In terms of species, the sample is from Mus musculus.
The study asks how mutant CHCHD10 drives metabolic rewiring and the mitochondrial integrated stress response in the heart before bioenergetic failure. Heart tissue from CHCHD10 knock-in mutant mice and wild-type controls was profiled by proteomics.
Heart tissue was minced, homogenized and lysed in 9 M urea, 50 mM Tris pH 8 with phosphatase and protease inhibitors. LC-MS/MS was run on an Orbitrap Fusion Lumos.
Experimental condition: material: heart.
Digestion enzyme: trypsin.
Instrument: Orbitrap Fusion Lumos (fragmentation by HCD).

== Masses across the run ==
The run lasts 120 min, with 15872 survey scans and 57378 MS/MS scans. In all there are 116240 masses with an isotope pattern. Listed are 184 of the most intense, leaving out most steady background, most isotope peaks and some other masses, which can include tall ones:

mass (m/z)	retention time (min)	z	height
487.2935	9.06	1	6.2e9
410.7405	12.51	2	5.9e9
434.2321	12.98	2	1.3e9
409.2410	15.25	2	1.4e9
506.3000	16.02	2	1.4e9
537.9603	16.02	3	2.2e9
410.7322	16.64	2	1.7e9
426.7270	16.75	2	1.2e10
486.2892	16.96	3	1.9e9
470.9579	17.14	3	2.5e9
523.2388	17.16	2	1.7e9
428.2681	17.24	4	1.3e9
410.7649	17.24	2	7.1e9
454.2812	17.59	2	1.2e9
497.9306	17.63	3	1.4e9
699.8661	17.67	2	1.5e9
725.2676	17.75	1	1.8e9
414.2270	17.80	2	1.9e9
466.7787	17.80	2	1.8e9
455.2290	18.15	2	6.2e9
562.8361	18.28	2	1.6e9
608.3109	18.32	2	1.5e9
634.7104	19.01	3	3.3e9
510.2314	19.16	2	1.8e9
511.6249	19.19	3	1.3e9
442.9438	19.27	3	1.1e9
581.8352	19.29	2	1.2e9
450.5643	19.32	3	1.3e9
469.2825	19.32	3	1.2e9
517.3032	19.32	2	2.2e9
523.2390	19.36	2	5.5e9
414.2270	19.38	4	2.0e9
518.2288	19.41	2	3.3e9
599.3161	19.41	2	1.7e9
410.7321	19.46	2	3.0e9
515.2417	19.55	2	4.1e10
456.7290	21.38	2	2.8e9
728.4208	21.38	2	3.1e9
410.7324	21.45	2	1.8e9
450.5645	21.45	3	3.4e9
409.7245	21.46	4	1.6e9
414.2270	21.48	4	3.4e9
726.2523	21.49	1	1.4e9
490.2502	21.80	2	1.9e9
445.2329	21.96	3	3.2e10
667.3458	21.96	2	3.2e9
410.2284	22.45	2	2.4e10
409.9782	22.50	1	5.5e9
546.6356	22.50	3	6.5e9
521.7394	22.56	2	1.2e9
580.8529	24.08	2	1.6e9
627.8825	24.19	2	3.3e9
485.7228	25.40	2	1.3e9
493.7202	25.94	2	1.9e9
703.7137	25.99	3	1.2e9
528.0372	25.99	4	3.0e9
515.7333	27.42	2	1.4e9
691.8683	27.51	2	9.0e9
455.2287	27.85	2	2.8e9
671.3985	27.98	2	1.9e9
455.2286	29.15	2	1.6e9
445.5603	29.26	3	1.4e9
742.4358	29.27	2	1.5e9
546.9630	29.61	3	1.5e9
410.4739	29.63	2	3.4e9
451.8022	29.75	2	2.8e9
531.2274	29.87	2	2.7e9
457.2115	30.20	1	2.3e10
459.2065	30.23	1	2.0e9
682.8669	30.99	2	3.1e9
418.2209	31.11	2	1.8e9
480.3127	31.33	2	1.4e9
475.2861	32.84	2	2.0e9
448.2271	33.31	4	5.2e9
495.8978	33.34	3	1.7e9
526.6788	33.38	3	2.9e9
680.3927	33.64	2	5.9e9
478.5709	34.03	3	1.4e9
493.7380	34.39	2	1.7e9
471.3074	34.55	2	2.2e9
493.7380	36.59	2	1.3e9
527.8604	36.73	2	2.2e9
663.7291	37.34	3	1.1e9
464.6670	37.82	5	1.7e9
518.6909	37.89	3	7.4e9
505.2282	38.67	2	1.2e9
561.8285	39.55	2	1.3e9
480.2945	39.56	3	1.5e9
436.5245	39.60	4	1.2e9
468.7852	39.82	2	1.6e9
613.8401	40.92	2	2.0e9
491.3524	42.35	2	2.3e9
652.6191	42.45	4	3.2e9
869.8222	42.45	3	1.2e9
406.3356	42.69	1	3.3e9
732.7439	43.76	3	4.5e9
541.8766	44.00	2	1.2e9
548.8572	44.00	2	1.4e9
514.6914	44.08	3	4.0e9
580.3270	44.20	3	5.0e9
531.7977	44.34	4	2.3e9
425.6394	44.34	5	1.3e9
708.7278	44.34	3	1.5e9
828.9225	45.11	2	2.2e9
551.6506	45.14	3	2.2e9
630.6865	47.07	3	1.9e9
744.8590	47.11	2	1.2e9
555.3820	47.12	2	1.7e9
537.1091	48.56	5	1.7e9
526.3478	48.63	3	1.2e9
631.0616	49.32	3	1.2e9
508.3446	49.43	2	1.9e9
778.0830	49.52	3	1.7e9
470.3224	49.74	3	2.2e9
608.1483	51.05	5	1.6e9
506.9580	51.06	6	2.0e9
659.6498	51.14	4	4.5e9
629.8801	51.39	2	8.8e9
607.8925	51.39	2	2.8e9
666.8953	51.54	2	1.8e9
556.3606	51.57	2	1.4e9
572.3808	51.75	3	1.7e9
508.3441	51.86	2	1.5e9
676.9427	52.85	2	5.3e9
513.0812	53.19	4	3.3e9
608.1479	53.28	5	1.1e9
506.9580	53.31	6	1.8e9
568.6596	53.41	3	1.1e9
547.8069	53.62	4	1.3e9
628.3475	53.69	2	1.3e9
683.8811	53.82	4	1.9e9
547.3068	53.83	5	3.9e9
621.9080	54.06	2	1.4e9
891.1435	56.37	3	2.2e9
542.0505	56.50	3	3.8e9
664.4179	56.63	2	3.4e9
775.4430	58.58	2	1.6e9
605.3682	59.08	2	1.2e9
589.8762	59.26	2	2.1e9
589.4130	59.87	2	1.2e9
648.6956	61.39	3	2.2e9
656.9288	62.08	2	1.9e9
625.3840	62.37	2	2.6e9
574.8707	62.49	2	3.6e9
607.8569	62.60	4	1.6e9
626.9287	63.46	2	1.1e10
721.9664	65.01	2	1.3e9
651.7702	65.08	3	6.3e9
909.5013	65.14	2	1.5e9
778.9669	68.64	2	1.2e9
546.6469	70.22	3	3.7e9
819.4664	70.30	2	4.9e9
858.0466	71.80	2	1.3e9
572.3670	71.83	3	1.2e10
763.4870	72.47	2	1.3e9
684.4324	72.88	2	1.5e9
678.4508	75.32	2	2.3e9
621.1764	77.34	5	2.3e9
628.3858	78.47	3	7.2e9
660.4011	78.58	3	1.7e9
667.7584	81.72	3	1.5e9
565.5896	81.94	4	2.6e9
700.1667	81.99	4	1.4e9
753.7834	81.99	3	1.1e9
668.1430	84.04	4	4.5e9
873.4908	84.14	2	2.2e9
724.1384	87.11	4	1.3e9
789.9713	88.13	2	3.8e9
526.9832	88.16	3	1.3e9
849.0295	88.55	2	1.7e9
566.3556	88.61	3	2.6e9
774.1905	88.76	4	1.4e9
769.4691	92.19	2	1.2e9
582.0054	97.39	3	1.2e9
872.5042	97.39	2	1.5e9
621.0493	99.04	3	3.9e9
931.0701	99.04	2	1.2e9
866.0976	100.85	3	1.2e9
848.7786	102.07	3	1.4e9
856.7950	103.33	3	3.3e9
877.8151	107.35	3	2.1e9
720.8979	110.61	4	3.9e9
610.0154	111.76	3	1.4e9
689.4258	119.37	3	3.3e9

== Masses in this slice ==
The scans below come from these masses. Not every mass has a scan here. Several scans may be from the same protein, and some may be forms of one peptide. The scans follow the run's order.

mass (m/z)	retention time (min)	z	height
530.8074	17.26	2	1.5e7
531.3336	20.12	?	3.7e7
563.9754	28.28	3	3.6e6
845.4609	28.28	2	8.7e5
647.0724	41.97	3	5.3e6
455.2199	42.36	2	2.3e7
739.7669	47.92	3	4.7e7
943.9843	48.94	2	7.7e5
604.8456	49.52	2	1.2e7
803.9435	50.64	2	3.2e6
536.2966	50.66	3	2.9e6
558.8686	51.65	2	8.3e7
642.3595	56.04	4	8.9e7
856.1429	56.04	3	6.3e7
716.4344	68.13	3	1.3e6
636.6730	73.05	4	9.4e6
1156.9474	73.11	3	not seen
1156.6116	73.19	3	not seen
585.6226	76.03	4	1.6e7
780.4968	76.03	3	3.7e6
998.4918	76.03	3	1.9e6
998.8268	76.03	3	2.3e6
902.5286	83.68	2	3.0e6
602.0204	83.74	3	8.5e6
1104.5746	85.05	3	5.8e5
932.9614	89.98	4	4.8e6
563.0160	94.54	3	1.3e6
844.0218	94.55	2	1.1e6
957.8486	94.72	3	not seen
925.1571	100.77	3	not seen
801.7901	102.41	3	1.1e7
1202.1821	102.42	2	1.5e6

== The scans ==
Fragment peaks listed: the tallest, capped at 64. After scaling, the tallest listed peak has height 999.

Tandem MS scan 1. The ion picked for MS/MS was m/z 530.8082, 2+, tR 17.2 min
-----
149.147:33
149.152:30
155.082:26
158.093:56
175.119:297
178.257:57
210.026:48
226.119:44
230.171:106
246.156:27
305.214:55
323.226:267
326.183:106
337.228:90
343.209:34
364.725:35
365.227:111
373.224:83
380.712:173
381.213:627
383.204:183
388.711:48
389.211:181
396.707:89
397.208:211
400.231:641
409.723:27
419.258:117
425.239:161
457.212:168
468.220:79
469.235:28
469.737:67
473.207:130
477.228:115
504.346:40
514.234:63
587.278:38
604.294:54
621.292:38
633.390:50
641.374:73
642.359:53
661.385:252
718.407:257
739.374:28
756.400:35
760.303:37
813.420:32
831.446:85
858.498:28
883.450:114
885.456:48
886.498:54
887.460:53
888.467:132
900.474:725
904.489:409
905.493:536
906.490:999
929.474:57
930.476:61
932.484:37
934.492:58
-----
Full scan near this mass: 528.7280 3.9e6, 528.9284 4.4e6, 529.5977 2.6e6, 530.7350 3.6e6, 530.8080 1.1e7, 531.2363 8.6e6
Peptide call: [TMTpro]-NLEGPAR
Reliability: 90%
Source protein: Solute carrier family 2, facilitated glucose transporter member 4 (Slc2a4, P14142)
Interpreted peaks: 400.231 y_4, 175.119 y_1, 718.407 b_4, 661.385 b_3, 397.208 int(LEGP), 383.204 y_4-NH3, 419.258 b_1, 326.183 y_3-NH3, 158.093 y_1-NH3, 305.214 tag ion, 886.498 b_6, 642.359 y_6, 633.390 a_3, 226.119 int(GPA), 504.346 a_2, 343.209 y_3, 858.498 a_6, 246.156 y_2

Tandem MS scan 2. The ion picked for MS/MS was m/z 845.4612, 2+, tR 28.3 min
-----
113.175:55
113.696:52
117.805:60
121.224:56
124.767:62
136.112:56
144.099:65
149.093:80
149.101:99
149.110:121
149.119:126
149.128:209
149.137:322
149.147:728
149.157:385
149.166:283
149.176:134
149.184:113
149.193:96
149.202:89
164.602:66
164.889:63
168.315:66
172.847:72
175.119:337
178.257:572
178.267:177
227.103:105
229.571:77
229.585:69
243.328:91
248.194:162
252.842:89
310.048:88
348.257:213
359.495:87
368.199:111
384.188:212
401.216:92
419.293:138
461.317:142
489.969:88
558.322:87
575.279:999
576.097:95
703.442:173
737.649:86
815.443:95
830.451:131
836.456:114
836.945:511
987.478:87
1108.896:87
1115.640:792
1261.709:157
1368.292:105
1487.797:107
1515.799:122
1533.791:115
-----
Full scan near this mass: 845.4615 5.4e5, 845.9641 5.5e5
Peptide call: [TMTpro]-RLEISPDSSPER
Reliability: 90%
Source protein: Plakophilin-2 (Pkp2, Q9CQ73)
Interpreted peaks: 575.279 y_5, 1115.640 b_7, 836.945 parent-NH3^2, 175.119 y_1, 384.188 y_3-NH3, 703.442 b_3, 461.317 b_1, 1515.799 b_11, 836.456 parent-H2O^2, 1487.797 a_11, 401.216 y_3, 558.322 b_7^2, 987.478 y_9

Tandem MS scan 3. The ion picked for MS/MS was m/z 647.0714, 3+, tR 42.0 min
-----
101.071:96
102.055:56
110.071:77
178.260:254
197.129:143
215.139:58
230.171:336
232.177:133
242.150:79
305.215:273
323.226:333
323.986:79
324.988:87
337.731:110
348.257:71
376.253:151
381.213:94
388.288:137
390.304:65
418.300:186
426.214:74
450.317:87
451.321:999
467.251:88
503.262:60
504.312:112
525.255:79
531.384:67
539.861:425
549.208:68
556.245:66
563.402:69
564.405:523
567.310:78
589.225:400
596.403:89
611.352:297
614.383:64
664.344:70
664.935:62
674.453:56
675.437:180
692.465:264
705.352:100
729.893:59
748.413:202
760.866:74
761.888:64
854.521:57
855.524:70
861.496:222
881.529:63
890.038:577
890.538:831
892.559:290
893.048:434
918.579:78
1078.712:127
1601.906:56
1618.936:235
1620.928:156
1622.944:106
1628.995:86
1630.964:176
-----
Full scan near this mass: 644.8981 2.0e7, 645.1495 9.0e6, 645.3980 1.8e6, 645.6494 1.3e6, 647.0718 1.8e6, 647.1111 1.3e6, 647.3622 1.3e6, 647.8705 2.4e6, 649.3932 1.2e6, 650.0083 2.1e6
Peptide call: [TMTpro]-IIK[TMTpro]DIHC[Carbamidomethyl]K[TMTpro]
Reliability: 99%
Source protein: Caveolin-3 (Cav3, P51637)
Interpreted peaks: 451.321 y_1, 539.861 b_4^2, 611.352 y_2, 305.215 tag ion, 861.496 y_4, 748.413 y_3, 418.300 b_1, 1078.712 b_4, 596.403 b_5^2, 110.071 immonium H, 531.384 b_2, 390.304 a_1, 664.935 b_6^2

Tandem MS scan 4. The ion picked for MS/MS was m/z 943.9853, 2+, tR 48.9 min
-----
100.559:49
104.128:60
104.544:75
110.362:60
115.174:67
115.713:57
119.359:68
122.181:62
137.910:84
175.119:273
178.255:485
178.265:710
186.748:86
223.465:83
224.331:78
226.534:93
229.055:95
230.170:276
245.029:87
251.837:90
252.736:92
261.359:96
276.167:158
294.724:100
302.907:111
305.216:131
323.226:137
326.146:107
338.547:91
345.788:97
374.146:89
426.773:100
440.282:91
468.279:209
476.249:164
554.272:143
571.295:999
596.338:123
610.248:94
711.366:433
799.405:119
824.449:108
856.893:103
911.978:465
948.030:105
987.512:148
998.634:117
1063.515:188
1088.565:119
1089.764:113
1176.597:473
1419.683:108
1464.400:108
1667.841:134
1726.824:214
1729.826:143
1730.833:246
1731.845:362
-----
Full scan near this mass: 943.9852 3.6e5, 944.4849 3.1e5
Peptide call: [TMTpro]-YQDLYTVEPNNAR
Reliability: 99%
Source protein: Voltage-dependent calcium channel subunit alpha-2/delta-1 (Cacna2d1, O08532)
Interpreted peaks: 571.295 y_5, 1176.597 y_10, 711.366 b_3, 175.119 y_1, 468.279 b_1, 1063.515 y_9, 987.512 b_5, 554.272 y_5-NH3, 305.216 tag ion, 596.338 b_2, 799.405 y_7, 1088.565 b_6, 1419.683 y_12, 824.449 b_4, 326.146 int(PNN), 440.282 a_1

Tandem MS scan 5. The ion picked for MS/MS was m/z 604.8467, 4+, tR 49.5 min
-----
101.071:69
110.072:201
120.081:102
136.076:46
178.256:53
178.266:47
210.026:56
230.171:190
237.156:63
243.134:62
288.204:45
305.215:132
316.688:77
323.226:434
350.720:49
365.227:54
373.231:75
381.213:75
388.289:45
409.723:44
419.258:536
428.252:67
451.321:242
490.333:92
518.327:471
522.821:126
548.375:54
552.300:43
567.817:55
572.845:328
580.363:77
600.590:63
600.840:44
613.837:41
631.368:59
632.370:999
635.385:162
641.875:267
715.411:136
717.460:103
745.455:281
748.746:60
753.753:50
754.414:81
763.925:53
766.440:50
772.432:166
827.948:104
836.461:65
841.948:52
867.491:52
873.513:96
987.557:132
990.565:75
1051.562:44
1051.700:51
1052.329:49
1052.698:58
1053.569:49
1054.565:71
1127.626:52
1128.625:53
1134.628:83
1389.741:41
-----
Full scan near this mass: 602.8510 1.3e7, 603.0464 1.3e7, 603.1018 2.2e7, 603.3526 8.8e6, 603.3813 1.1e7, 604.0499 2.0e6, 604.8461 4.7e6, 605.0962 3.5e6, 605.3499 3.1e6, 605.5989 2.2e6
Peptide call: unknown

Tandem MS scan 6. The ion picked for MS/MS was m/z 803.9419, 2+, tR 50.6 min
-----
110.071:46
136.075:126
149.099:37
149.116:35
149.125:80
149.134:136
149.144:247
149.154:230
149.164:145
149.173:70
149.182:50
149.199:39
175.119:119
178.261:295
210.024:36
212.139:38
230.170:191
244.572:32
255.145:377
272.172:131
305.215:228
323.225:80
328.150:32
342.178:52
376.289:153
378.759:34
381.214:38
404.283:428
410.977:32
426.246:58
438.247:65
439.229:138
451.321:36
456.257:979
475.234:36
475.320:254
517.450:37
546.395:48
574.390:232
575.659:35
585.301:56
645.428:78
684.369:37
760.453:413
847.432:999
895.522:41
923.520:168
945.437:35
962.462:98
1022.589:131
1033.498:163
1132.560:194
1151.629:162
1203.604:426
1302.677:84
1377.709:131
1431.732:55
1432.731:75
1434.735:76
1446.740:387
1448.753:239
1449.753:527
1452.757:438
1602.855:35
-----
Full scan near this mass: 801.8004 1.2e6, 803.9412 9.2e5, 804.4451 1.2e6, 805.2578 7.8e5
Peptide call: [TMTpro]-VAVADYVEPSPR
Reliability: 99%
Source protein: Thioredoxin reductase 2, mitochondrial (Txnrd2, Q9JLT4)
Interpreted peaks: 847.432 y_7, 456.257 y_4, 404.283 b_1, 1203.604 y_11, 760.453 b_5, 255.145 y_2-NH3, 475.320 b_2, 574.390 b_3, 305.215 tag ion, 1132.560 y_10, 923.520 b_6, 1033.498 y_9, 1151.629 b_8, 376.289 a_1, 439.229 y_4-NH3, 272.172 y_2, 1022.589 b_7, 136.075 immonium Y, 175.119 y_1, 962.462 y_8, 645.428 b_4, 438.247 y_4-H2O, 585.301 y_5, 342.178 y_3-NH3, 546.395 a_3, 895.522 a_6, 684.369 y_6, 945.437 y_8-NH3

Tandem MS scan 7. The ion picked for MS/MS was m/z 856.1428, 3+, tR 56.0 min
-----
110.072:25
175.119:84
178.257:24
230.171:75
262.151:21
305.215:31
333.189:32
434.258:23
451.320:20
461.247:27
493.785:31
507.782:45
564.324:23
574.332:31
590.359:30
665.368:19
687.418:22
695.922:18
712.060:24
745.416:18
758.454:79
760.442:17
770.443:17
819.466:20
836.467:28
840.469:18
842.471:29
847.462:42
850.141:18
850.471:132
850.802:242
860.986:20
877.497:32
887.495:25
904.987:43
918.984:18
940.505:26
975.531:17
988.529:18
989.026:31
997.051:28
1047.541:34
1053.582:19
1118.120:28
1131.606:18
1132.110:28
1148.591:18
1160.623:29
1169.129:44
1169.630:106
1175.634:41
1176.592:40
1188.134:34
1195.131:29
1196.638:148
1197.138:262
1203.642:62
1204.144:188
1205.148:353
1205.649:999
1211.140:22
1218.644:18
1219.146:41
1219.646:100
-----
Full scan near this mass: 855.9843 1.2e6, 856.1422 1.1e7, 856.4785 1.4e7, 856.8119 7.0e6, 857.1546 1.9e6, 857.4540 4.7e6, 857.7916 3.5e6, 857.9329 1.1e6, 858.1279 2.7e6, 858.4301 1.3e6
Peptide call: [TMTpro]-ERQEAEEAK[TMTpro]EALLQASR
Reliability: 99%
Source protein: Moesin (Msn, P26041)
Interpreted peaks: 850.802 parent-NH3^3+i, 850.471 parent-NH3^3, 175.119 y_1, 758.454 y_7, 904.987 b_10^2, 847.462 b_4, 1176.592 b_7, 1047.541 b_6, 1188.134 b_16-NH3^2, 333.189 y_3, 574.332 y_5, 305.215 tag ion, 989.026 y_15^2, 590.359 b_2, 997.051 b_12^2, 461.247 y_4, 940.505 b_11^2, 887.495 y_8, 434.258 b_1, 687.418 y_6, 262.151 y_2, 819.466 a_4, 1053.582 b_13^2, 695.922 y_10^2, 1148.591 a_7, 840.469 b_9^2, 850.141 parent-H2O^3, 988.529 b_12-NH3^2, 760.442 y_11^2

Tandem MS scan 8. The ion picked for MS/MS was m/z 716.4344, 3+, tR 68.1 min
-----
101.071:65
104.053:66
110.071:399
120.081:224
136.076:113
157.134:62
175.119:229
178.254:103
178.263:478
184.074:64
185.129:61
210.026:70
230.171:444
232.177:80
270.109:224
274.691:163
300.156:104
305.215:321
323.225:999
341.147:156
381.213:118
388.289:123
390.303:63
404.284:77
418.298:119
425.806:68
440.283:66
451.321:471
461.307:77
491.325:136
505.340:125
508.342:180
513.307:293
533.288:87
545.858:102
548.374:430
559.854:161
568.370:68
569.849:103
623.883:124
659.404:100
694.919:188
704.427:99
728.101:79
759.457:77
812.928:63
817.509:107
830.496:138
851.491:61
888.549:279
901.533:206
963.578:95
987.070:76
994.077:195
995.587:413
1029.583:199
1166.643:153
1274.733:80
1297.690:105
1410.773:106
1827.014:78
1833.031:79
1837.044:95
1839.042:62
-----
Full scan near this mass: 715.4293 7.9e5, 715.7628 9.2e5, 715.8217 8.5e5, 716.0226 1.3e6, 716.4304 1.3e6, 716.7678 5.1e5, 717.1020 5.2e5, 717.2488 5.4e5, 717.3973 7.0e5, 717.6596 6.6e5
Peptide call: [TMTpro]-K[TMTpro]LMHQAALLGGMIR
Reliability: 99%
Source protein: Thioredoxin reductase 2, mitochondrial (Txnrd2, Q9JLT4)
Interpreted peaks: 110.071 immonium H, 305.215 tag ion, 175.119 y_1, 901.533 y_9, 1029.583 y_10, 694.919 b_7^2, 559.854 b_4^2, 1166.643 y_11, 830.496 y_8, 491.325 b_3^2, 623.883 b_5^2, 1410.773 y_13, 1297.690 y_12, 659.404 b_6^2, 533.288 y_5, 759.457 y_7, 425.806 b_2^2, 104.053 immonium M, 101.071 immonium Q

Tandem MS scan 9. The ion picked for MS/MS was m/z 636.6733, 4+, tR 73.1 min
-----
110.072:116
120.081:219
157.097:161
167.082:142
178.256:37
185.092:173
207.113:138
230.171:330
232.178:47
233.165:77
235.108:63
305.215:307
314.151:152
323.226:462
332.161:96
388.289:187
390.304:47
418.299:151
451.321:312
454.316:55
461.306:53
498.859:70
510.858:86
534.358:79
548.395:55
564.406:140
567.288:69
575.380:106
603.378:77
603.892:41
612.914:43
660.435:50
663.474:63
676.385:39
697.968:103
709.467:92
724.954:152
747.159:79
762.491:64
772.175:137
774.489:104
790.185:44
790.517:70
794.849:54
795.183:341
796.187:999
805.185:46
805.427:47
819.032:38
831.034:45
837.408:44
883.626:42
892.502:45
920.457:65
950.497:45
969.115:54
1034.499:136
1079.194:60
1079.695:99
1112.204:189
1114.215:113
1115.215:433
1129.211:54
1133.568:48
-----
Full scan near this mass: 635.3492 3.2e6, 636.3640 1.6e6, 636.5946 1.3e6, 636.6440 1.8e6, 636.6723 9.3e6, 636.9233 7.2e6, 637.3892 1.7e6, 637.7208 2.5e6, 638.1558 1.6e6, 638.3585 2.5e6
Peptide call: [TMTpro]-IGK[TMTpro]IEGLEVLK[TMTpro]K[TMTpro]
Reliability: 99%
Source protein: Protein phosphatase 1 regulatory subunit 7 (Ppp1r7, Q3UM45)
Interpreted peaks: 451.321 y_1, 305.215 tag ion, 724.954 b_8^2, 418.299 b_1, 575.380 b_5^2, 774.489 b_9^2, 697.968 y_7^2, 709.467 y_11^3, 510.858 b_4^2, 498.859 y_3^2, 762.491 y_8^2, 454.316 b_3^2, 548.395 y_4^2, 660.435 b_7^2, 390.304 a_1, 831.034 b_10^2, 612.914 y_5^2, 883.626 y_2, 603.892 b_6^2, 819.032 y_9^2

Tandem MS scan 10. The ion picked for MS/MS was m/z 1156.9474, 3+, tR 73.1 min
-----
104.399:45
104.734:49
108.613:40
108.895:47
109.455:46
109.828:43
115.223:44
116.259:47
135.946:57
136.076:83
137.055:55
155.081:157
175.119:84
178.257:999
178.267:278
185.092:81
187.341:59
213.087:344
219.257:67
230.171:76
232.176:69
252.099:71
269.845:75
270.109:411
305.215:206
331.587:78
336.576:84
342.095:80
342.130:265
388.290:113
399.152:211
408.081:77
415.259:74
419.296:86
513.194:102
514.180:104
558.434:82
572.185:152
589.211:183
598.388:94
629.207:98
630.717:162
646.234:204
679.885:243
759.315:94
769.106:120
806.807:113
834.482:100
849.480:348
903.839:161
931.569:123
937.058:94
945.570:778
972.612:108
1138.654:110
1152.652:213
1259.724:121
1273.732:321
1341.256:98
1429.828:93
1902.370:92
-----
Peptide call: [TMTpro]-RTPSLLEQEVK[TMTpro]PSTELEYLGPDEND with an M+1 precursor
Reliability: 90%
Source protein: Solute carrier family 2, facilitated glucose transporter member 4 (Slc2a4, P14142)
Interpreted peaks: 945.570 b_11^2, 270.109 int(GPD), 1273.732 b_17^2, 342.130 int(PDE), 679.885 b_9^2, 1152.652 b_15^2, 399.152 int(GPDE), 305.215 tag ion, 646.234 y_6, 589.211 y_5, 572.185 y_5-NH3, 972.612 b_6, 629.207 y_6-NH3, 759.315 y_7, 937.058 b_11-NH3^2, 136.076 immonium Y

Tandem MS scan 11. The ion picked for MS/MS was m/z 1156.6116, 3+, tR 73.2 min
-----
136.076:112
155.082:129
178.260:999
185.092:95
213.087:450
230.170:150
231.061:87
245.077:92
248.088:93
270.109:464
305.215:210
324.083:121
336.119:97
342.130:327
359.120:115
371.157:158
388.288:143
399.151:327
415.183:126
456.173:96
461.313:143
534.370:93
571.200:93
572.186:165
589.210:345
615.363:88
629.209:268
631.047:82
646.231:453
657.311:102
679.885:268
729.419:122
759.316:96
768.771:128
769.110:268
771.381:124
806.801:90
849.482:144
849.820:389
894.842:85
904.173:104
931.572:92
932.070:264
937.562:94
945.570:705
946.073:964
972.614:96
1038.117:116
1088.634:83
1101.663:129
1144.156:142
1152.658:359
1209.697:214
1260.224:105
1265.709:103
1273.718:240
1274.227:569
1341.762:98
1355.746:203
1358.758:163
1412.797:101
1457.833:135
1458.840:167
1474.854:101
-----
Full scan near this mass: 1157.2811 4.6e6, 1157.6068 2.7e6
Peptide call: [TMTpro]-RTPSLLEQEVK[TMTpro]PSTELEYLGPDEND
Reliability: 99%
Source protein: Solute carrier family 2, facilitated glucose transporter member 4 (Slc2a4, P14142)
Interpreted peaks: 946.073 b_11^2+i, 945.570 b_11^2, 1274.227 b_17^2+i, 270.109 int(GPD), 646.231 y_6, 1152.658 b_15^2, 589.210 y_5, 342.130 int(PDE), 399.151 int(GPDE), 679.885 b_9^2, 629.209 y_6-NH3, 1273.718 b_17^2, 305.215 tag ion, 1458.840 b_10+i, 572.186 y_5-NH3, 1358.758 b_9, 461.313 b_1, 1457.833 b_10, 1101.663 b_7, 415.183 int(PSTE), 729.419 b_10^2, 359.120 y_3-H2O, 136.076 immonium Y, 657.311 int(PSTELE), 759.316 y_7, 456.173 int(PDEN), 972.614 b_6, 571.200 y_5-H2O, 248.088 y_2, 534.370 a_2, 615.363 b_8^2, 231.061 y_2-NH3

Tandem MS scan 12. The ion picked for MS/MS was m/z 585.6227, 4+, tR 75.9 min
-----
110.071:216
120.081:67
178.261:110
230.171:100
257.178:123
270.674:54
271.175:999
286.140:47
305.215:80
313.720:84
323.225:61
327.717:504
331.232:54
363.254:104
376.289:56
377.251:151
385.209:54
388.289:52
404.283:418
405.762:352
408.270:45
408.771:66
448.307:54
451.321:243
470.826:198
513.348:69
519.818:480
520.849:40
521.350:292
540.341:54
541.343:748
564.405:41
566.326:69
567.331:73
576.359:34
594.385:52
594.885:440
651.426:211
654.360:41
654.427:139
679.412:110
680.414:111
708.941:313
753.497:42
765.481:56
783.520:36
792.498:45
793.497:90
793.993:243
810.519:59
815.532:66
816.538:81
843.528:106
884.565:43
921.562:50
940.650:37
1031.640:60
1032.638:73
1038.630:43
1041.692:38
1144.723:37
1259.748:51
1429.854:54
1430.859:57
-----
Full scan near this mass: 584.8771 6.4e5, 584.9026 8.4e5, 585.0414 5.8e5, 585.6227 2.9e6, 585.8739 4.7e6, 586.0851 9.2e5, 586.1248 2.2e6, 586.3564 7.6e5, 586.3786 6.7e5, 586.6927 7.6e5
Peptide call: [TMTpro]-VHLVGIDIFTGK[TMTpro]K[TMTpro]
Reliability: 99%
Source protein: Eukaryotic translation initiation factor 5A-1 (Eif5a, P63242) (or a close relative)
Interpreted peaks: 271.175 b_2^2, 541.343 b_2, 327.717 b_3^2, 519.818 b_7^2, 594.885 y_5^2, 404.283 b_1, 405.762 b_5^2, 708.941 y_7^2, 521.350 y_4^2, 793.993 y_9^2, 451.321 y_1, 110.071 immonium H, 651.426 y_6^2, 470.826 y_3^2, 377.251 b_4^2, 654.427 b_3, 843.528 y_10^2, 305.215 tag ion, 513.348 a_2, 120.081 immonium F, 810.519 b_5, 376.289 a_1, 765.481 y_8^2, 385.209 int(VGID), 286.140 int(GID), 1038.630 b_7, 753.497 b_4, 1041.692 y_4, 940.650 y_3, 576.359 b_8^2

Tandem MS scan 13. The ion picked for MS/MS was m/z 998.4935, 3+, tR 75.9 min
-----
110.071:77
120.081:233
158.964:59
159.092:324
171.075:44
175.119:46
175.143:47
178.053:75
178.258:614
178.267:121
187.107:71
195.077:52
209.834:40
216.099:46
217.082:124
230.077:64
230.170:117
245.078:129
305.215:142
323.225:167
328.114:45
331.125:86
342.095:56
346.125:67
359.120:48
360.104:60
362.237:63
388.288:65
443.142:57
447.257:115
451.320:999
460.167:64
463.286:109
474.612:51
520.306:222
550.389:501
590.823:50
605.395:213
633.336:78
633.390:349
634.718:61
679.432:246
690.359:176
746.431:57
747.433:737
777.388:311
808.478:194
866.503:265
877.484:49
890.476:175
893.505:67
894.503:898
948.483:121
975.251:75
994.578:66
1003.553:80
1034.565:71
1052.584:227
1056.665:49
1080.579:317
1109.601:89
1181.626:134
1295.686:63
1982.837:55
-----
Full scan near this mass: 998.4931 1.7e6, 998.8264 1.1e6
Peptide call: [TMTpro]-GTGINFWTNDEDETDVSEEVK[TMTpro]
Reliability: 99%
Source protein: Protein phosphatase 1 regulatory subunit 12B (Ppp1r12b, Q8BG95)
Interpreted peaks: 451.320 y_1, 894.503 b_6, 747.433 b_5, 550.389 y_2, 633.390 b_4, 159.092 immonium W, 1080.579 b_7, 866.503 a_6, 679.432 y_3, 120.081 immonium F, 1052.584 a_7, 520.306 b_3, 605.395 a_4, 808.478 y_4, 305.215 tag ion, 1181.626 b_8, 245.078 int(DE), 217.082 int(TD), 463.286 b_2, 1109.601 y_7, 331.125 int(TND), 187.107 int(VS), 346.125 int(DET), 994.578 y_6, 460.167 int(TNDE), 230.077 int(ND), 362.237 b_1, 360.104 int(DED), 342.095 int(DED-H2O), 877.484 b_6-NH3, 359.120 int(NDE), 216.099 int(TN), 328.114 int(DET-H2O)

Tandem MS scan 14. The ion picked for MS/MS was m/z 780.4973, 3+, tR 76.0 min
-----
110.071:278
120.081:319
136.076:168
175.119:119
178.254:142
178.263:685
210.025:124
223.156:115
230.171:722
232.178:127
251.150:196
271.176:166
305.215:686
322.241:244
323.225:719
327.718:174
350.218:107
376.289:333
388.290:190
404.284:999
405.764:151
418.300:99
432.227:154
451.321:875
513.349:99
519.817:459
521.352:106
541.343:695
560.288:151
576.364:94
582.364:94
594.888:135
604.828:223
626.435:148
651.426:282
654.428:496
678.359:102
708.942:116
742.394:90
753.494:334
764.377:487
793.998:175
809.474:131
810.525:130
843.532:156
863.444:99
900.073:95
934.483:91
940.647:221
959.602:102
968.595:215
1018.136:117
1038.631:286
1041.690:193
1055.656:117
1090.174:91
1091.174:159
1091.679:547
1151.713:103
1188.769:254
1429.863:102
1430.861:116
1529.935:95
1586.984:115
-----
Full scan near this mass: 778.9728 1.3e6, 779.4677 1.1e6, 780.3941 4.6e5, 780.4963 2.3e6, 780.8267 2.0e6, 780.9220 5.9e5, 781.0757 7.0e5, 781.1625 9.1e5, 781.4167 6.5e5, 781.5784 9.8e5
Same neutral mass as scan 12, at another charge and at about the same time. Shared peaks include scan 12's y_3, y_4, y_4^2, y_5^2, y_6^2, y_7^2, y_9^2 and y_10^2.
Peptide call: [TMTpro]-VHLVGIDIFTGK[TMTpro]K[TMTpro]
Reliability: 99%
Source protein: Eukaryotic translation initiation factor 5A-1 (Eif5a, P63242) (or a close relative)
Interpreted peaks: 404.284 b_1, 451.321 y_1, 541.343 b_2, 305.215 tag ion, 654.428 b_3, 519.817 b_7^2, 753.494 b_4, 376.289 a_1, 120.081 immonium F, 1038.631 b_7, 651.426 y_6^2, 110.071 immonium H, 1188.769 y_5, 940.647 y_3, 968.595 y_12^2, 251.150 int(HL), 1041.690 y_4, 793.998 y_9^2, 327.718 b_3^2, 271.176 b_2^2, 843.532 y_10^2, 405.764 b_5^2, 626.435 a_3, 594.888 y_5^2, 810.525 b_5, 708.942 y_7^2, 223.156 int(HL-CO), 1586.984 y_9, 350.218 int(HLV), 521.352 y_4^2, 1151.713 b_8, 959.602 y_12-H2O^2, 513.349 a_2, 900.073 y_11^2, 576.364 b_8^2

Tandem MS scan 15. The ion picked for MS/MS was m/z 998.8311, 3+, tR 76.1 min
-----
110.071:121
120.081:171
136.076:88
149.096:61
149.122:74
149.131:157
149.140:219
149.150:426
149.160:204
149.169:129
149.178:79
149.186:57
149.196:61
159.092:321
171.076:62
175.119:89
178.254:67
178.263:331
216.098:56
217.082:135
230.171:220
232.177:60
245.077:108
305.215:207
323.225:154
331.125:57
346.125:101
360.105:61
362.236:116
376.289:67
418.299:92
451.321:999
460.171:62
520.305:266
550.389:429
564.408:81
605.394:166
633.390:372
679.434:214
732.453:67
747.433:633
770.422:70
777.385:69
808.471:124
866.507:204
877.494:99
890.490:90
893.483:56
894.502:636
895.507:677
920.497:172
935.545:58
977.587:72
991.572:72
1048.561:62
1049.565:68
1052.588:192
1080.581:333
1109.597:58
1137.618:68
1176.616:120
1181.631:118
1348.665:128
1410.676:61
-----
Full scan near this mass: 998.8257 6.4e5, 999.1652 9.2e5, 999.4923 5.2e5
Peptide call: [TMTpro]-GTGINFWTNDEDETDVSEEVK[TMTpro] with an M+1 precursor
Reliability: 90%
Source protein: Protein phosphatase 1 regulatory subunit 12B (Ppp1r12b, Q8BG95)
Interpreted peaks: 451.321 y_1, 895.507 y_5, 894.502 b_6, 747.433 b_5, 550.389 y_2, 633.390 b_4, 1080.581 b_7, 159.092 immonium W, 520.305 b_3, 679.434 y_3, 305.215 tag ion, 866.507 a_6, 1052.588 a_7, 120.081 immonium F, 605.394 a_4, 217.082 int(TD), 808.471 y_4, 1181.631 b_8, 362.236 b_1, 245.077 int(DE), 346.125 int(DET), 877.494 y_5-H2O, 460.171 int(TNDE), 360.105 int(DED), 1109.597 y_7, 331.125 int(TND), 216.098 int(TN)

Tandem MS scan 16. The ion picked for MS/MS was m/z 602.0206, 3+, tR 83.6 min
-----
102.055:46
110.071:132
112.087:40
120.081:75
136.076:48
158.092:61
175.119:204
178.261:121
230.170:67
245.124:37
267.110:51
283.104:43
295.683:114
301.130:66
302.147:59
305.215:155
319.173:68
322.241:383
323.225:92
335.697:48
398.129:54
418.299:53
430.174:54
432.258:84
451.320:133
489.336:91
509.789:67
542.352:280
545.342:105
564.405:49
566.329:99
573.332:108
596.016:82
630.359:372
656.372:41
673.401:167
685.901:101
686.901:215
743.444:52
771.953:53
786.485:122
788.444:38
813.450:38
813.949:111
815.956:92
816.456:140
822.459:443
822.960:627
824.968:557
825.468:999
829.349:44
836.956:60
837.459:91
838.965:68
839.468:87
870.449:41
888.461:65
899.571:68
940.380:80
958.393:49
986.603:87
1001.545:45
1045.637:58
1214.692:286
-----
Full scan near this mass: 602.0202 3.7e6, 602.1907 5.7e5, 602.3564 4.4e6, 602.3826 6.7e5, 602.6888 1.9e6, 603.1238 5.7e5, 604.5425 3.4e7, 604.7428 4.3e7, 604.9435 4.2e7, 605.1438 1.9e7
Peptide call: [TMTpro]-ERPMSLLQLLGSR
Reliability: 99%
Source protein: Solute carrier family 2, facilitated glucose transporter member 4 (Slc2a4, P14142)
Interpreted peaks: 630.359 b_8^2, 1214.692 y_11, 686.901 b_9^2, 175.119 y_1, 673.401 y_6, 305.215 tag ion, 786.485 y_7, 295.683 b_2^2, 573.332 b_2-NH3, 545.342 y_5, 685.901 y_12^2, 566.329 b_7^2, 986.603 y_9, 432.258 y_4, 596.016 parent-H2O^3, 319.173 y_3, 899.571 y_8, 509.789 b_6^2, 888.461 b_5-NH3, 158.092 y_1-NH3, 302.147 y_3-NH3, 771.953 b_11^2, 743.444 b_10^2, 335.697 b_3-NH3^2, 102.055 immonium E, 1001.545 b_6-NH3, 656.372 y_6-NH3, 112.087 immonium R-NH3, 245.124 y_2-NH3

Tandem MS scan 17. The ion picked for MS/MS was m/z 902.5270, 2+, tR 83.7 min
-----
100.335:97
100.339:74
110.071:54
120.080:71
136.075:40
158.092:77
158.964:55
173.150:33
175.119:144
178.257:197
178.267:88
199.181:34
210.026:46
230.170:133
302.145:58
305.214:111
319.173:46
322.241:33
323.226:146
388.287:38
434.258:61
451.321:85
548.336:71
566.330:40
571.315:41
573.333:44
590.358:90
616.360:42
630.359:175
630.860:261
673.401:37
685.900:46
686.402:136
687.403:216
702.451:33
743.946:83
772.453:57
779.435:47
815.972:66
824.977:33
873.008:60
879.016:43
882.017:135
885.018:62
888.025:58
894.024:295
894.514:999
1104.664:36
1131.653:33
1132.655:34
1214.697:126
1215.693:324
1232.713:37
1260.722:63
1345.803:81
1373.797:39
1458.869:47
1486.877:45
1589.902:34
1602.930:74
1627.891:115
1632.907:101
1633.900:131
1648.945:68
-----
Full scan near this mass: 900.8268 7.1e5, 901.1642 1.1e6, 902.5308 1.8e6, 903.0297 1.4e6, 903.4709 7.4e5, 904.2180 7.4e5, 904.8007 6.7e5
Same neutral mass as scan 16, in a different charge state and at about the same time. Shared peaks include scan 16's b_7^2, b_8^2, y_1, y_3, y_6, y_11 and y_12^2.
Peptide call: [TMTpro]-ERPMSLLQLLGSR
Reliability: 99%
Source protein: Solute carrier family 2, facilitated glucose transporter member 4 (Slc2a4, P14142)
Interpreted peaks: 630.860 b_8^2+i, 630.359 b_8^2, 175.119 y_1, 1214.697 y_11, 305.214 tag ion, 590.358 b_2, 158.092 y_1-NH3, 434.258 b_1, 302.145 y_3-NH3, 685.900 y_12^2, 319.173 y_3, 573.333 b_2-NH3, 566.330 b_7^2, 673.401 y_6, 1132.655 b_7+i, 1131.653 b_7

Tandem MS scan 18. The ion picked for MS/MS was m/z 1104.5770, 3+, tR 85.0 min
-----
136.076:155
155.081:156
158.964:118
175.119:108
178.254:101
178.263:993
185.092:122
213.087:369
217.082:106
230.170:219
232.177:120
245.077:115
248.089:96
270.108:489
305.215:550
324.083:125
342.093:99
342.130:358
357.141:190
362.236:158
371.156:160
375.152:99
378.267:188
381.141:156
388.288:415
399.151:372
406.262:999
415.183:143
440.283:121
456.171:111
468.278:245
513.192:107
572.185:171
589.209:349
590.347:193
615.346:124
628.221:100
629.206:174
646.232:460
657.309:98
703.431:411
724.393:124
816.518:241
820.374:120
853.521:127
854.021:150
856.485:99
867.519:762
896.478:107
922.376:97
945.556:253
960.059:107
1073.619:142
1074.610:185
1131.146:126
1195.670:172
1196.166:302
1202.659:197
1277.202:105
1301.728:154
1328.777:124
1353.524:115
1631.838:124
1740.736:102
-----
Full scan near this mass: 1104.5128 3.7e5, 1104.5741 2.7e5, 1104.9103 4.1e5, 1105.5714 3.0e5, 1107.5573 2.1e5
Compared with scan 11, this peptide measures about 156.10 Da lighter. The peaks in common include that scan's y_2, y_5 and y_6. Moved by the same mass, divided by the ion's charge: scan 11's b_6 to 816.518 (b_5 here), b_7 to 945.556 (b_6 here), b_9 to 1202.659 (b_8 here), b_10 to 1301.728 (b_9 here), b_11^2 to 867.519 (b_10^2 here).
Peptide call: [TMTpro]-TPSLLEQEVK[TMTpro]PSTELEYLGPDEND
Reliability: 99%
Source protein: Solute carrier family 2, facilitated glucose transporter member 4 (Slc2a4, P14142)
Interpreted peaks: 406.262 b_1, 867.519 b_10^2, 305.215 tag ion, 270.108 int(GPD), 646.232 y_6, 703.431 b_4, 399.151 int(GPDE), 213.087 int(PD), 342.130 int(PDE), 589.209 y_5, 1196.166 b_16^2+i, 945.556 b_6, 816.518 b_5, 1202.659 b_8, 590.347 b_3, 378.267 a_1, 1074.610 b_14^2, 629.206 y_6-NH3, 1195.670 b_16^2, 572.185 y_5-NH3, 155.081 int(GP), 136.076 immonium Y, 1301.728 b_9, 415.183 int(PSTE), 1073.619 b_7, 1131.146 b_15^2, 185.092 int(PS), 245.077 int(DE), 456.171 int(PDEN), 217.082 int(DE-CO), 1277.202 b_17^2, 628.221 y_6-H2O, 657.309 int(PSTELE), 922.376 y_8, 248.089 y_2

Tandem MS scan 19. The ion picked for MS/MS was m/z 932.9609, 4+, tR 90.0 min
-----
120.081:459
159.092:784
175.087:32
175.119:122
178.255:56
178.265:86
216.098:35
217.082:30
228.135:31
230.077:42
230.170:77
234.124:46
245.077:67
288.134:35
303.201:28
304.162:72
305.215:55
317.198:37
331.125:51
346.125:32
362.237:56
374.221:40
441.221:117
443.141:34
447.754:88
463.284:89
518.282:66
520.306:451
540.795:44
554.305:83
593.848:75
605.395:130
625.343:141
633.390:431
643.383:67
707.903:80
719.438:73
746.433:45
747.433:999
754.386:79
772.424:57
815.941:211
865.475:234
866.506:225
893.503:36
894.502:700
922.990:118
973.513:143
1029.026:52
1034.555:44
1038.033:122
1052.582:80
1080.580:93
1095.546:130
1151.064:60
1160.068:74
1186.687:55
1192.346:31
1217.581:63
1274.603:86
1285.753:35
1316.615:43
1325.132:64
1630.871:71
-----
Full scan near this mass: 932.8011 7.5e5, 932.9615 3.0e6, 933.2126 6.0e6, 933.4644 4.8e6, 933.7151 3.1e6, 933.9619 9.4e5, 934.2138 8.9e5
Compared with scan 13, the neutral mass is about 735.36 Da heavier. Recurring here: that scan's b_1, b_2, b_3, b_4, b_5, b_6 and b_7. Moved by the same mass: that scan's y_1 to 1186.687 (y_7 here), y_2 to 1285.753 (y_8 here).
Peptide call: [TMTpro]-GTGINFWTNDEDETDVSEEVK[TMTpro]EALHER
Reliability: 99%
Source protein: Protein phosphatase 1 regulatory subunit 12B (Ppp1r12b, Q8BG95)
Interpreted peaks: 747.433 b_5, 159.092 immonium W, 894.502 b_6, 120.081 immonium F, 520.306 b_3, 633.390 b_4, 865.475 y_12^2, 866.506 a_6, 815.941 y_11^2, 973.513 y_14^2, 625.343 y_5, 605.395 a_4, 1095.546 y_16^2, 1038.033 y_15^2, 175.119 y_1, 922.990 y_13^2, 441.221 y_3, 1080.580 b_7, 463.284 b_2, 1274.603 y_19^2, 554.305 y_4, 1052.582 a_7, 707.903 y_9^2, 754.386 y_6, 593.848 y_7^2, 1160.068 y_17^2, 719.438 a_5, 304.162 y_2, 1630.871 y_11, 643.383 y_8^2, 245.077 int(DE), 1325.132 y_20^2, 1217.581 y_18^2, 1151.064 y_17-H2O^2, 772.424 y_10^2, 362.237 b_1, 305.215 tag ion, 1186.687 y_7, 1029.026 y_15-H2O^2, 331.125 int(TND), 1316.615 y_20-NH3^2, 230.077 int(ND), 288.134 int(WT), 216.098 int(TN), 1285.753 y_8, 346.125 int(DET), 228.135 int(IN), 217.082 int(TD)

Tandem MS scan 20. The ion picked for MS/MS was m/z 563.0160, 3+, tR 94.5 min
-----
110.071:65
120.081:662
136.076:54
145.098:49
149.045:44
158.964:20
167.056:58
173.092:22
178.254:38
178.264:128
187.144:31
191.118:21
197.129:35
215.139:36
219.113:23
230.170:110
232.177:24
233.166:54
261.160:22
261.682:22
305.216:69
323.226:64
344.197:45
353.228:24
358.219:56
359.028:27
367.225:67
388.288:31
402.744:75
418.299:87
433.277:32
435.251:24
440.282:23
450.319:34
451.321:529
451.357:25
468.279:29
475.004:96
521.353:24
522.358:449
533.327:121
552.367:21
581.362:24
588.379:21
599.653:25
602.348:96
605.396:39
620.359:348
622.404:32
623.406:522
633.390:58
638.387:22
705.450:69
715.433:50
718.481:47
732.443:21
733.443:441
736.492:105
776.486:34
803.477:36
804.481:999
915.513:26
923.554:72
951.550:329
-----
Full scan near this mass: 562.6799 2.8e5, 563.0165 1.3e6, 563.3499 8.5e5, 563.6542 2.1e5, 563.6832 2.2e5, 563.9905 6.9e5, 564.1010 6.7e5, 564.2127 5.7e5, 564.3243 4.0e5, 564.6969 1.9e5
Peptide call: [TMTpro]-LDSLAFLTAK[TMTpro]
Reliability: 99%
Source protein: Nebulin-related-anchoring protein (Nrap, Q80XB4)
Interpreted peaks: 804.481 b_5, 120.081 immonium F, 451.321 y_1, 623.406 y_3, 522.358 y_2, 733.443 b_4, 620.359 b_3, 951.550 b_6, 533.327 b_2, 736.492 y_4, 602.348 b_3-H2O, 418.299 b_1, 923.554 a_6, 305.216 tag ion, 705.450 a_4, 233.166 int(FL-CO), 715.433 b_4-H2O, 145.098 int(TA-CO), 718.481 y_4-H2O, 605.396 y_3-H2O, 215.139 int(LT), 197.129 int(LT-H2O), 776.486 a_5, 433.277 y_5-H2O^2, 187.144 int(LT-CO), 219.113 int(AF), 261.682 y_2^2, 261.160 int(FL), 173.092 int(TA), 191.118 int(AF-CO)

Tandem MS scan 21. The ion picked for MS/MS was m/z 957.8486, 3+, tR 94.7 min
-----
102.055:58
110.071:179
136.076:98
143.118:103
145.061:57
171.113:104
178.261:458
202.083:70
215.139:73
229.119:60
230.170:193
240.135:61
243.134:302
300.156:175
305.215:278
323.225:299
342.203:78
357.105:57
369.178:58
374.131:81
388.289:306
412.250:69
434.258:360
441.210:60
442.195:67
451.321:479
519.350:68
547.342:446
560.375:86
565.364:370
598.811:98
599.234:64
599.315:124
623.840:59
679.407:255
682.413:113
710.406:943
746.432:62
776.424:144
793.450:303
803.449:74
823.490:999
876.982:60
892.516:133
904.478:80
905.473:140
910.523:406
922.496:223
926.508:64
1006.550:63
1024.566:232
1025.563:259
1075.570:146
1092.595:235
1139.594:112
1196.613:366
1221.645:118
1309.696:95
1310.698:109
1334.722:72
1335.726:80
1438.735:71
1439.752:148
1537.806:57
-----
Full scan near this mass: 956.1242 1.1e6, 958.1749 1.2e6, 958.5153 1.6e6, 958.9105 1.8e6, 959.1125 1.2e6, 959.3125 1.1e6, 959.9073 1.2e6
Peptide call: [TMTpro]-ELYLSNN[Deamidated]GIEVIEGLENNNK[TMTpro]
Reliability: 98%
Source protein: Protein phosphatase 1 regulatory subunit 7 (Ppp1r7, Q3UM45)
Interpreted peaks: 823.490 b_4, 710.406 b_3, 451.321 y_1, 547.342 b_2, 910.523 b_5, 565.364 y_2, 1196.613 b_8, 434.258 b_1, 793.450 y_4, 243.134 int(IE), 305.215 tag ion, 1025.563 b_6+i, 679.407 y_3, 1092.595 y_7, 1024.566 b_6, 922.496 y_5, 300.156 int(GIE), 1075.570 y_7-NH3, 776.424 y_4-NH3, 905.473 y_5-NH3, 892.516 b_5-H2O, 1221.645 y_8, 682.413 a_3, 1139.594 b_7, 1310.698 b_9+i, 171.113 int(GI), 143.118 int(GI-CO), 136.076 immonium Y, 1309.696 b_9, 374.131 int(SNN[Deamidated]G), 904.478 y_5-H2O, 1335.726 y_9+i, 342.203 int(IEV), 215.139 int(IE-CO), 1334.722 y_9, 1438.735 b_10, 202.083 int(SN), 519.350 a_2, 1006.550 b_6-H2O, 229.119 int(EV), 102.055 immonium E, 1537.806 b_11

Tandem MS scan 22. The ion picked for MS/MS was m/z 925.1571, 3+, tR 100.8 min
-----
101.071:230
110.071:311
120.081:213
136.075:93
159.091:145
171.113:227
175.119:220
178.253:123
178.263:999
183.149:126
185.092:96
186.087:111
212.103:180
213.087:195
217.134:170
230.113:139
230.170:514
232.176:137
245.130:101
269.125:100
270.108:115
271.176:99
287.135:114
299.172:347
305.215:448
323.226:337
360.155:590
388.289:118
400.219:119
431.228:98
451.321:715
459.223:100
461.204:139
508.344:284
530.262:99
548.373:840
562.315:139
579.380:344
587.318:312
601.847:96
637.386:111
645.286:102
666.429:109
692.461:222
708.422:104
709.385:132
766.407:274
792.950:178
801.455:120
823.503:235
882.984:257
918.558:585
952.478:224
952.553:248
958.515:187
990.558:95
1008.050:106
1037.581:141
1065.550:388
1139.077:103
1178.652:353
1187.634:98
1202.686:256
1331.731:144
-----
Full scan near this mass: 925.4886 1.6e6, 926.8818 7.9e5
Peptide call: LGQTPFDVADEGLVEHLEMLQK[TMTpro]
Reliability: 99%
Source protein: Protein phosphatase 1 regulatory subunit 12B (Ppp1r12b, Q8BG95)
Interpreted peaks: 451.321 y_1, 360.155 int(PFD), 305.215 tag ion, 1065.550 y_16^2, 299.172 b_3, 579.380 y_2, 110.071 immonium H, 1202.686 y_7, 952.553 y_5, 823.503 y_4, 101.071 immonium Q, 171.113 b_2, 692.461 y_3, 120.081 immonium F, 958.515 y_14^2, 1331.731 y_8, 461.204 int(TPFD), 400.219 b_4, 287.135 int(GQT), 1008.050 y_15^2, 1139.077 y_17^2, 645.286 int(PFDVAD), 269.125 int(GQT-H2O), 459.223 int(PFDV), 530.262 int(PFDVA), 271.176 a_3, 1187.634 y_18^2, 601.847 y_7^2

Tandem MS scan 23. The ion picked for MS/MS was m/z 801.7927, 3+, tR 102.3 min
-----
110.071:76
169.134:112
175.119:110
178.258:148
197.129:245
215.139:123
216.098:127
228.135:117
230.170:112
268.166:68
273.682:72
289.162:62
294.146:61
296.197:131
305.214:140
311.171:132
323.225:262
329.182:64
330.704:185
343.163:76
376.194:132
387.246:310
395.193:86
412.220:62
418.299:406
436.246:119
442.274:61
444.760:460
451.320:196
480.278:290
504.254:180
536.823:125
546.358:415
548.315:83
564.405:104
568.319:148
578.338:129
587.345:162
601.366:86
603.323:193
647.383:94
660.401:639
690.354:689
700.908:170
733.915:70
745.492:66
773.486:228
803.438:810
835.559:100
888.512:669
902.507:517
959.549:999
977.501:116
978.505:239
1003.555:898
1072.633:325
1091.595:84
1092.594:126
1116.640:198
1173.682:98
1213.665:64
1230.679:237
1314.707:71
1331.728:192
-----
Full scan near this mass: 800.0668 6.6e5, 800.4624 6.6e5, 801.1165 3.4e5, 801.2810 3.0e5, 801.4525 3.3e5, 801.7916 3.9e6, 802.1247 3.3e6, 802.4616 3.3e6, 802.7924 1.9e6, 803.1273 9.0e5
Peptide call: [TMTpro]-LQNLDALTNLTVLSVQSNR
Reliability: 99%
Source protein: Protein phosphatase 1 regulatory subunit 7 (Ppp1r7, Q3UM45)
Interpreted peaks: 959.549 b_6, 1003.555 y_9, 803.438 y_7, 690.354 y_6, 888.512 b_5, 660.401 b_3, 902.507 y_8, 546.358 b_2, 418.299 b_1, 1072.633 b_7, 197.129 int(LT-H2O), 1230.679 y_11, 773.486 b_4, 1116.640 y_10, 603.323 y_5, 1331.728 y_12, 504.254 y_4, 305.214 tag ion, 311.171 int(LTN-H2O), 376.194 y_3, 216.098 int(TN), 215.139 int(LT), 228.135 int(NL), 175.119 y_1, 1173.682 b_8, 343.163 int(NLD), 1314.707 y_12-NH3, 745.492 a_4, 1213.665 y_11-NH3, 329.182 int(LTN), 289.162 y_2

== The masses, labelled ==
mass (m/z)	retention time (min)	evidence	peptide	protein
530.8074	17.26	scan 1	[TMTpro]-NLEGPAR	Slc2a4
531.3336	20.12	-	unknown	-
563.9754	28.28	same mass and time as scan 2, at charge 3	[TMTpro]-RLEISPDSSPER	Pkp2
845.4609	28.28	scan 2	[TMTpro]-RLEISPDSSPER	Pkp2
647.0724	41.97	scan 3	[TMTpro]-IIK[TMTpro]DIHC[Carbamidomethyl]K[TMTpro]	Cav3
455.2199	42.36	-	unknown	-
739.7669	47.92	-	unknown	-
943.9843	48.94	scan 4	[TMTpro]-YQDLYTVEPNNAR	Cacna2d1
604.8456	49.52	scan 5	unknown	-
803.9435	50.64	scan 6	[TMTpro]-VAVADYVEPSPR	Txnrd2
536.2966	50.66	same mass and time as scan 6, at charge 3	[TMTpro]-VAVADYVEPSPR	Txnrd2
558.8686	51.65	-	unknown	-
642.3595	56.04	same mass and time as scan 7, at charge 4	[TMTpro]-ERQEAEEAK[TMTpro]EALLQASR	Msn
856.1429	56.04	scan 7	[TMTpro]-ERQEAEEAK[TMTpro]EALLQASR	Msn
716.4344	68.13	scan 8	[TMTpro]-K[TMTpro]LMHQAALLGGMIR	Txnrd2
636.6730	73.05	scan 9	[TMTpro]-IGK[TMTpro]IEGLEVLK[TMTpro]K[TMTpro]	Ppp1r7
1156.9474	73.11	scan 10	[TMTpro]-RTPSLLEQEVK[TMTpro]PSTELEYLGPDEND with an M+1 precursor	Slc2a4
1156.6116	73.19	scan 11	[TMTpro]-RTPSLLEQEVK[TMTpro]PSTELEYLGPDEND	Slc2a4
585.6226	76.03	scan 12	[TMTpro]-VHLVGIDIFTGK[TMTpro]K[TMTpro]	Eif5a (or a close relative)
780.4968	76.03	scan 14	[TMTpro]-VHLVGIDIFTGK[TMTpro]K[TMTpro]	Eif5a (or a close relative)
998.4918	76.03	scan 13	[TMTpro]-GTGINFWTNDEDETDVSEEVK[TMTpro]	Ppp1r12b
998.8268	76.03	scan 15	[TMTpro]-GTGINFWTNDEDETDVSEEVK[TMTpro] with an M+1 precursor	Ppp1r12b
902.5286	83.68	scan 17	[TMTpro]-ERPMSLLQLLGSR	Slc2a4
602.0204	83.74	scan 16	[TMTpro]-ERPMSLLQLLGSR	Slc2a4
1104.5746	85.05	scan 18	[TMTpro]-TPSLLEQEVK[TMTpro]PSTELEYLGPDEND	Slc2a4
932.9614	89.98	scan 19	[TMTpro]-GTGINFWTNDEDETDVSEEVK[TMTpro]EALHER	Ppp1r12b
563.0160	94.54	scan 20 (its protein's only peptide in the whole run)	[TMTpro]-LDSLAFLTAK[TMTpro]	Nrap (rests on one peptide)
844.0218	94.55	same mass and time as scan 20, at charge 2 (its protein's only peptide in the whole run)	[TMTpro]-LDSLAFLTAK[TMTpro]	Nrap (rests on one peptide)
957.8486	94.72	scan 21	[TMTpro]-ELYLSNN[Deamidated]GIEVIEGLENNNK[TMTpro]	Ppp1r7
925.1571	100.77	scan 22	LGQTPFDVADEGLVEHLEMLQK[TMTpro]	Ppp1r12b
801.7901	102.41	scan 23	[TMTpro]-LQNLDALTNLTVLSVQSNR	Ppp1r7
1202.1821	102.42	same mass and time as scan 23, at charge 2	[TMTpro]-LQNLDALTNLTVLSVQSNR	Ppp1r7

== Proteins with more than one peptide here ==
- Scans 1, 10, 11, 16, 17 and 18: 4 peptides of Solute carrier family 2, facilitated glucose transporter member 4 (Slc2a4, P14142). These scans cover residues 235-241, 270-282 and 485-509 of its 509 residues.
- Scans 6 and 8: 2 peptides of Thioredoxin reductase 2, mitochondrial (Txnrd2, Q9JLT4). These scans cover residues 65-76 and 95-108 of its 524 residues.
- Scans 9, 21 and 23: 3 peptides of Protein phosphatase 1 regulatory subunit 7 (Ppp1r7, Q3UM45). These scans cover residues 89-100, 224-242 and 257-276 of its 361 residues.
- Scans 13, 15, 19 and 22: 3 peptides of Protein phosphatase 1 regulatory subunit 12B (Ppp1r12b, Q8BG95). These scans cover residues 282-303 and 801-827 of its 976 residues.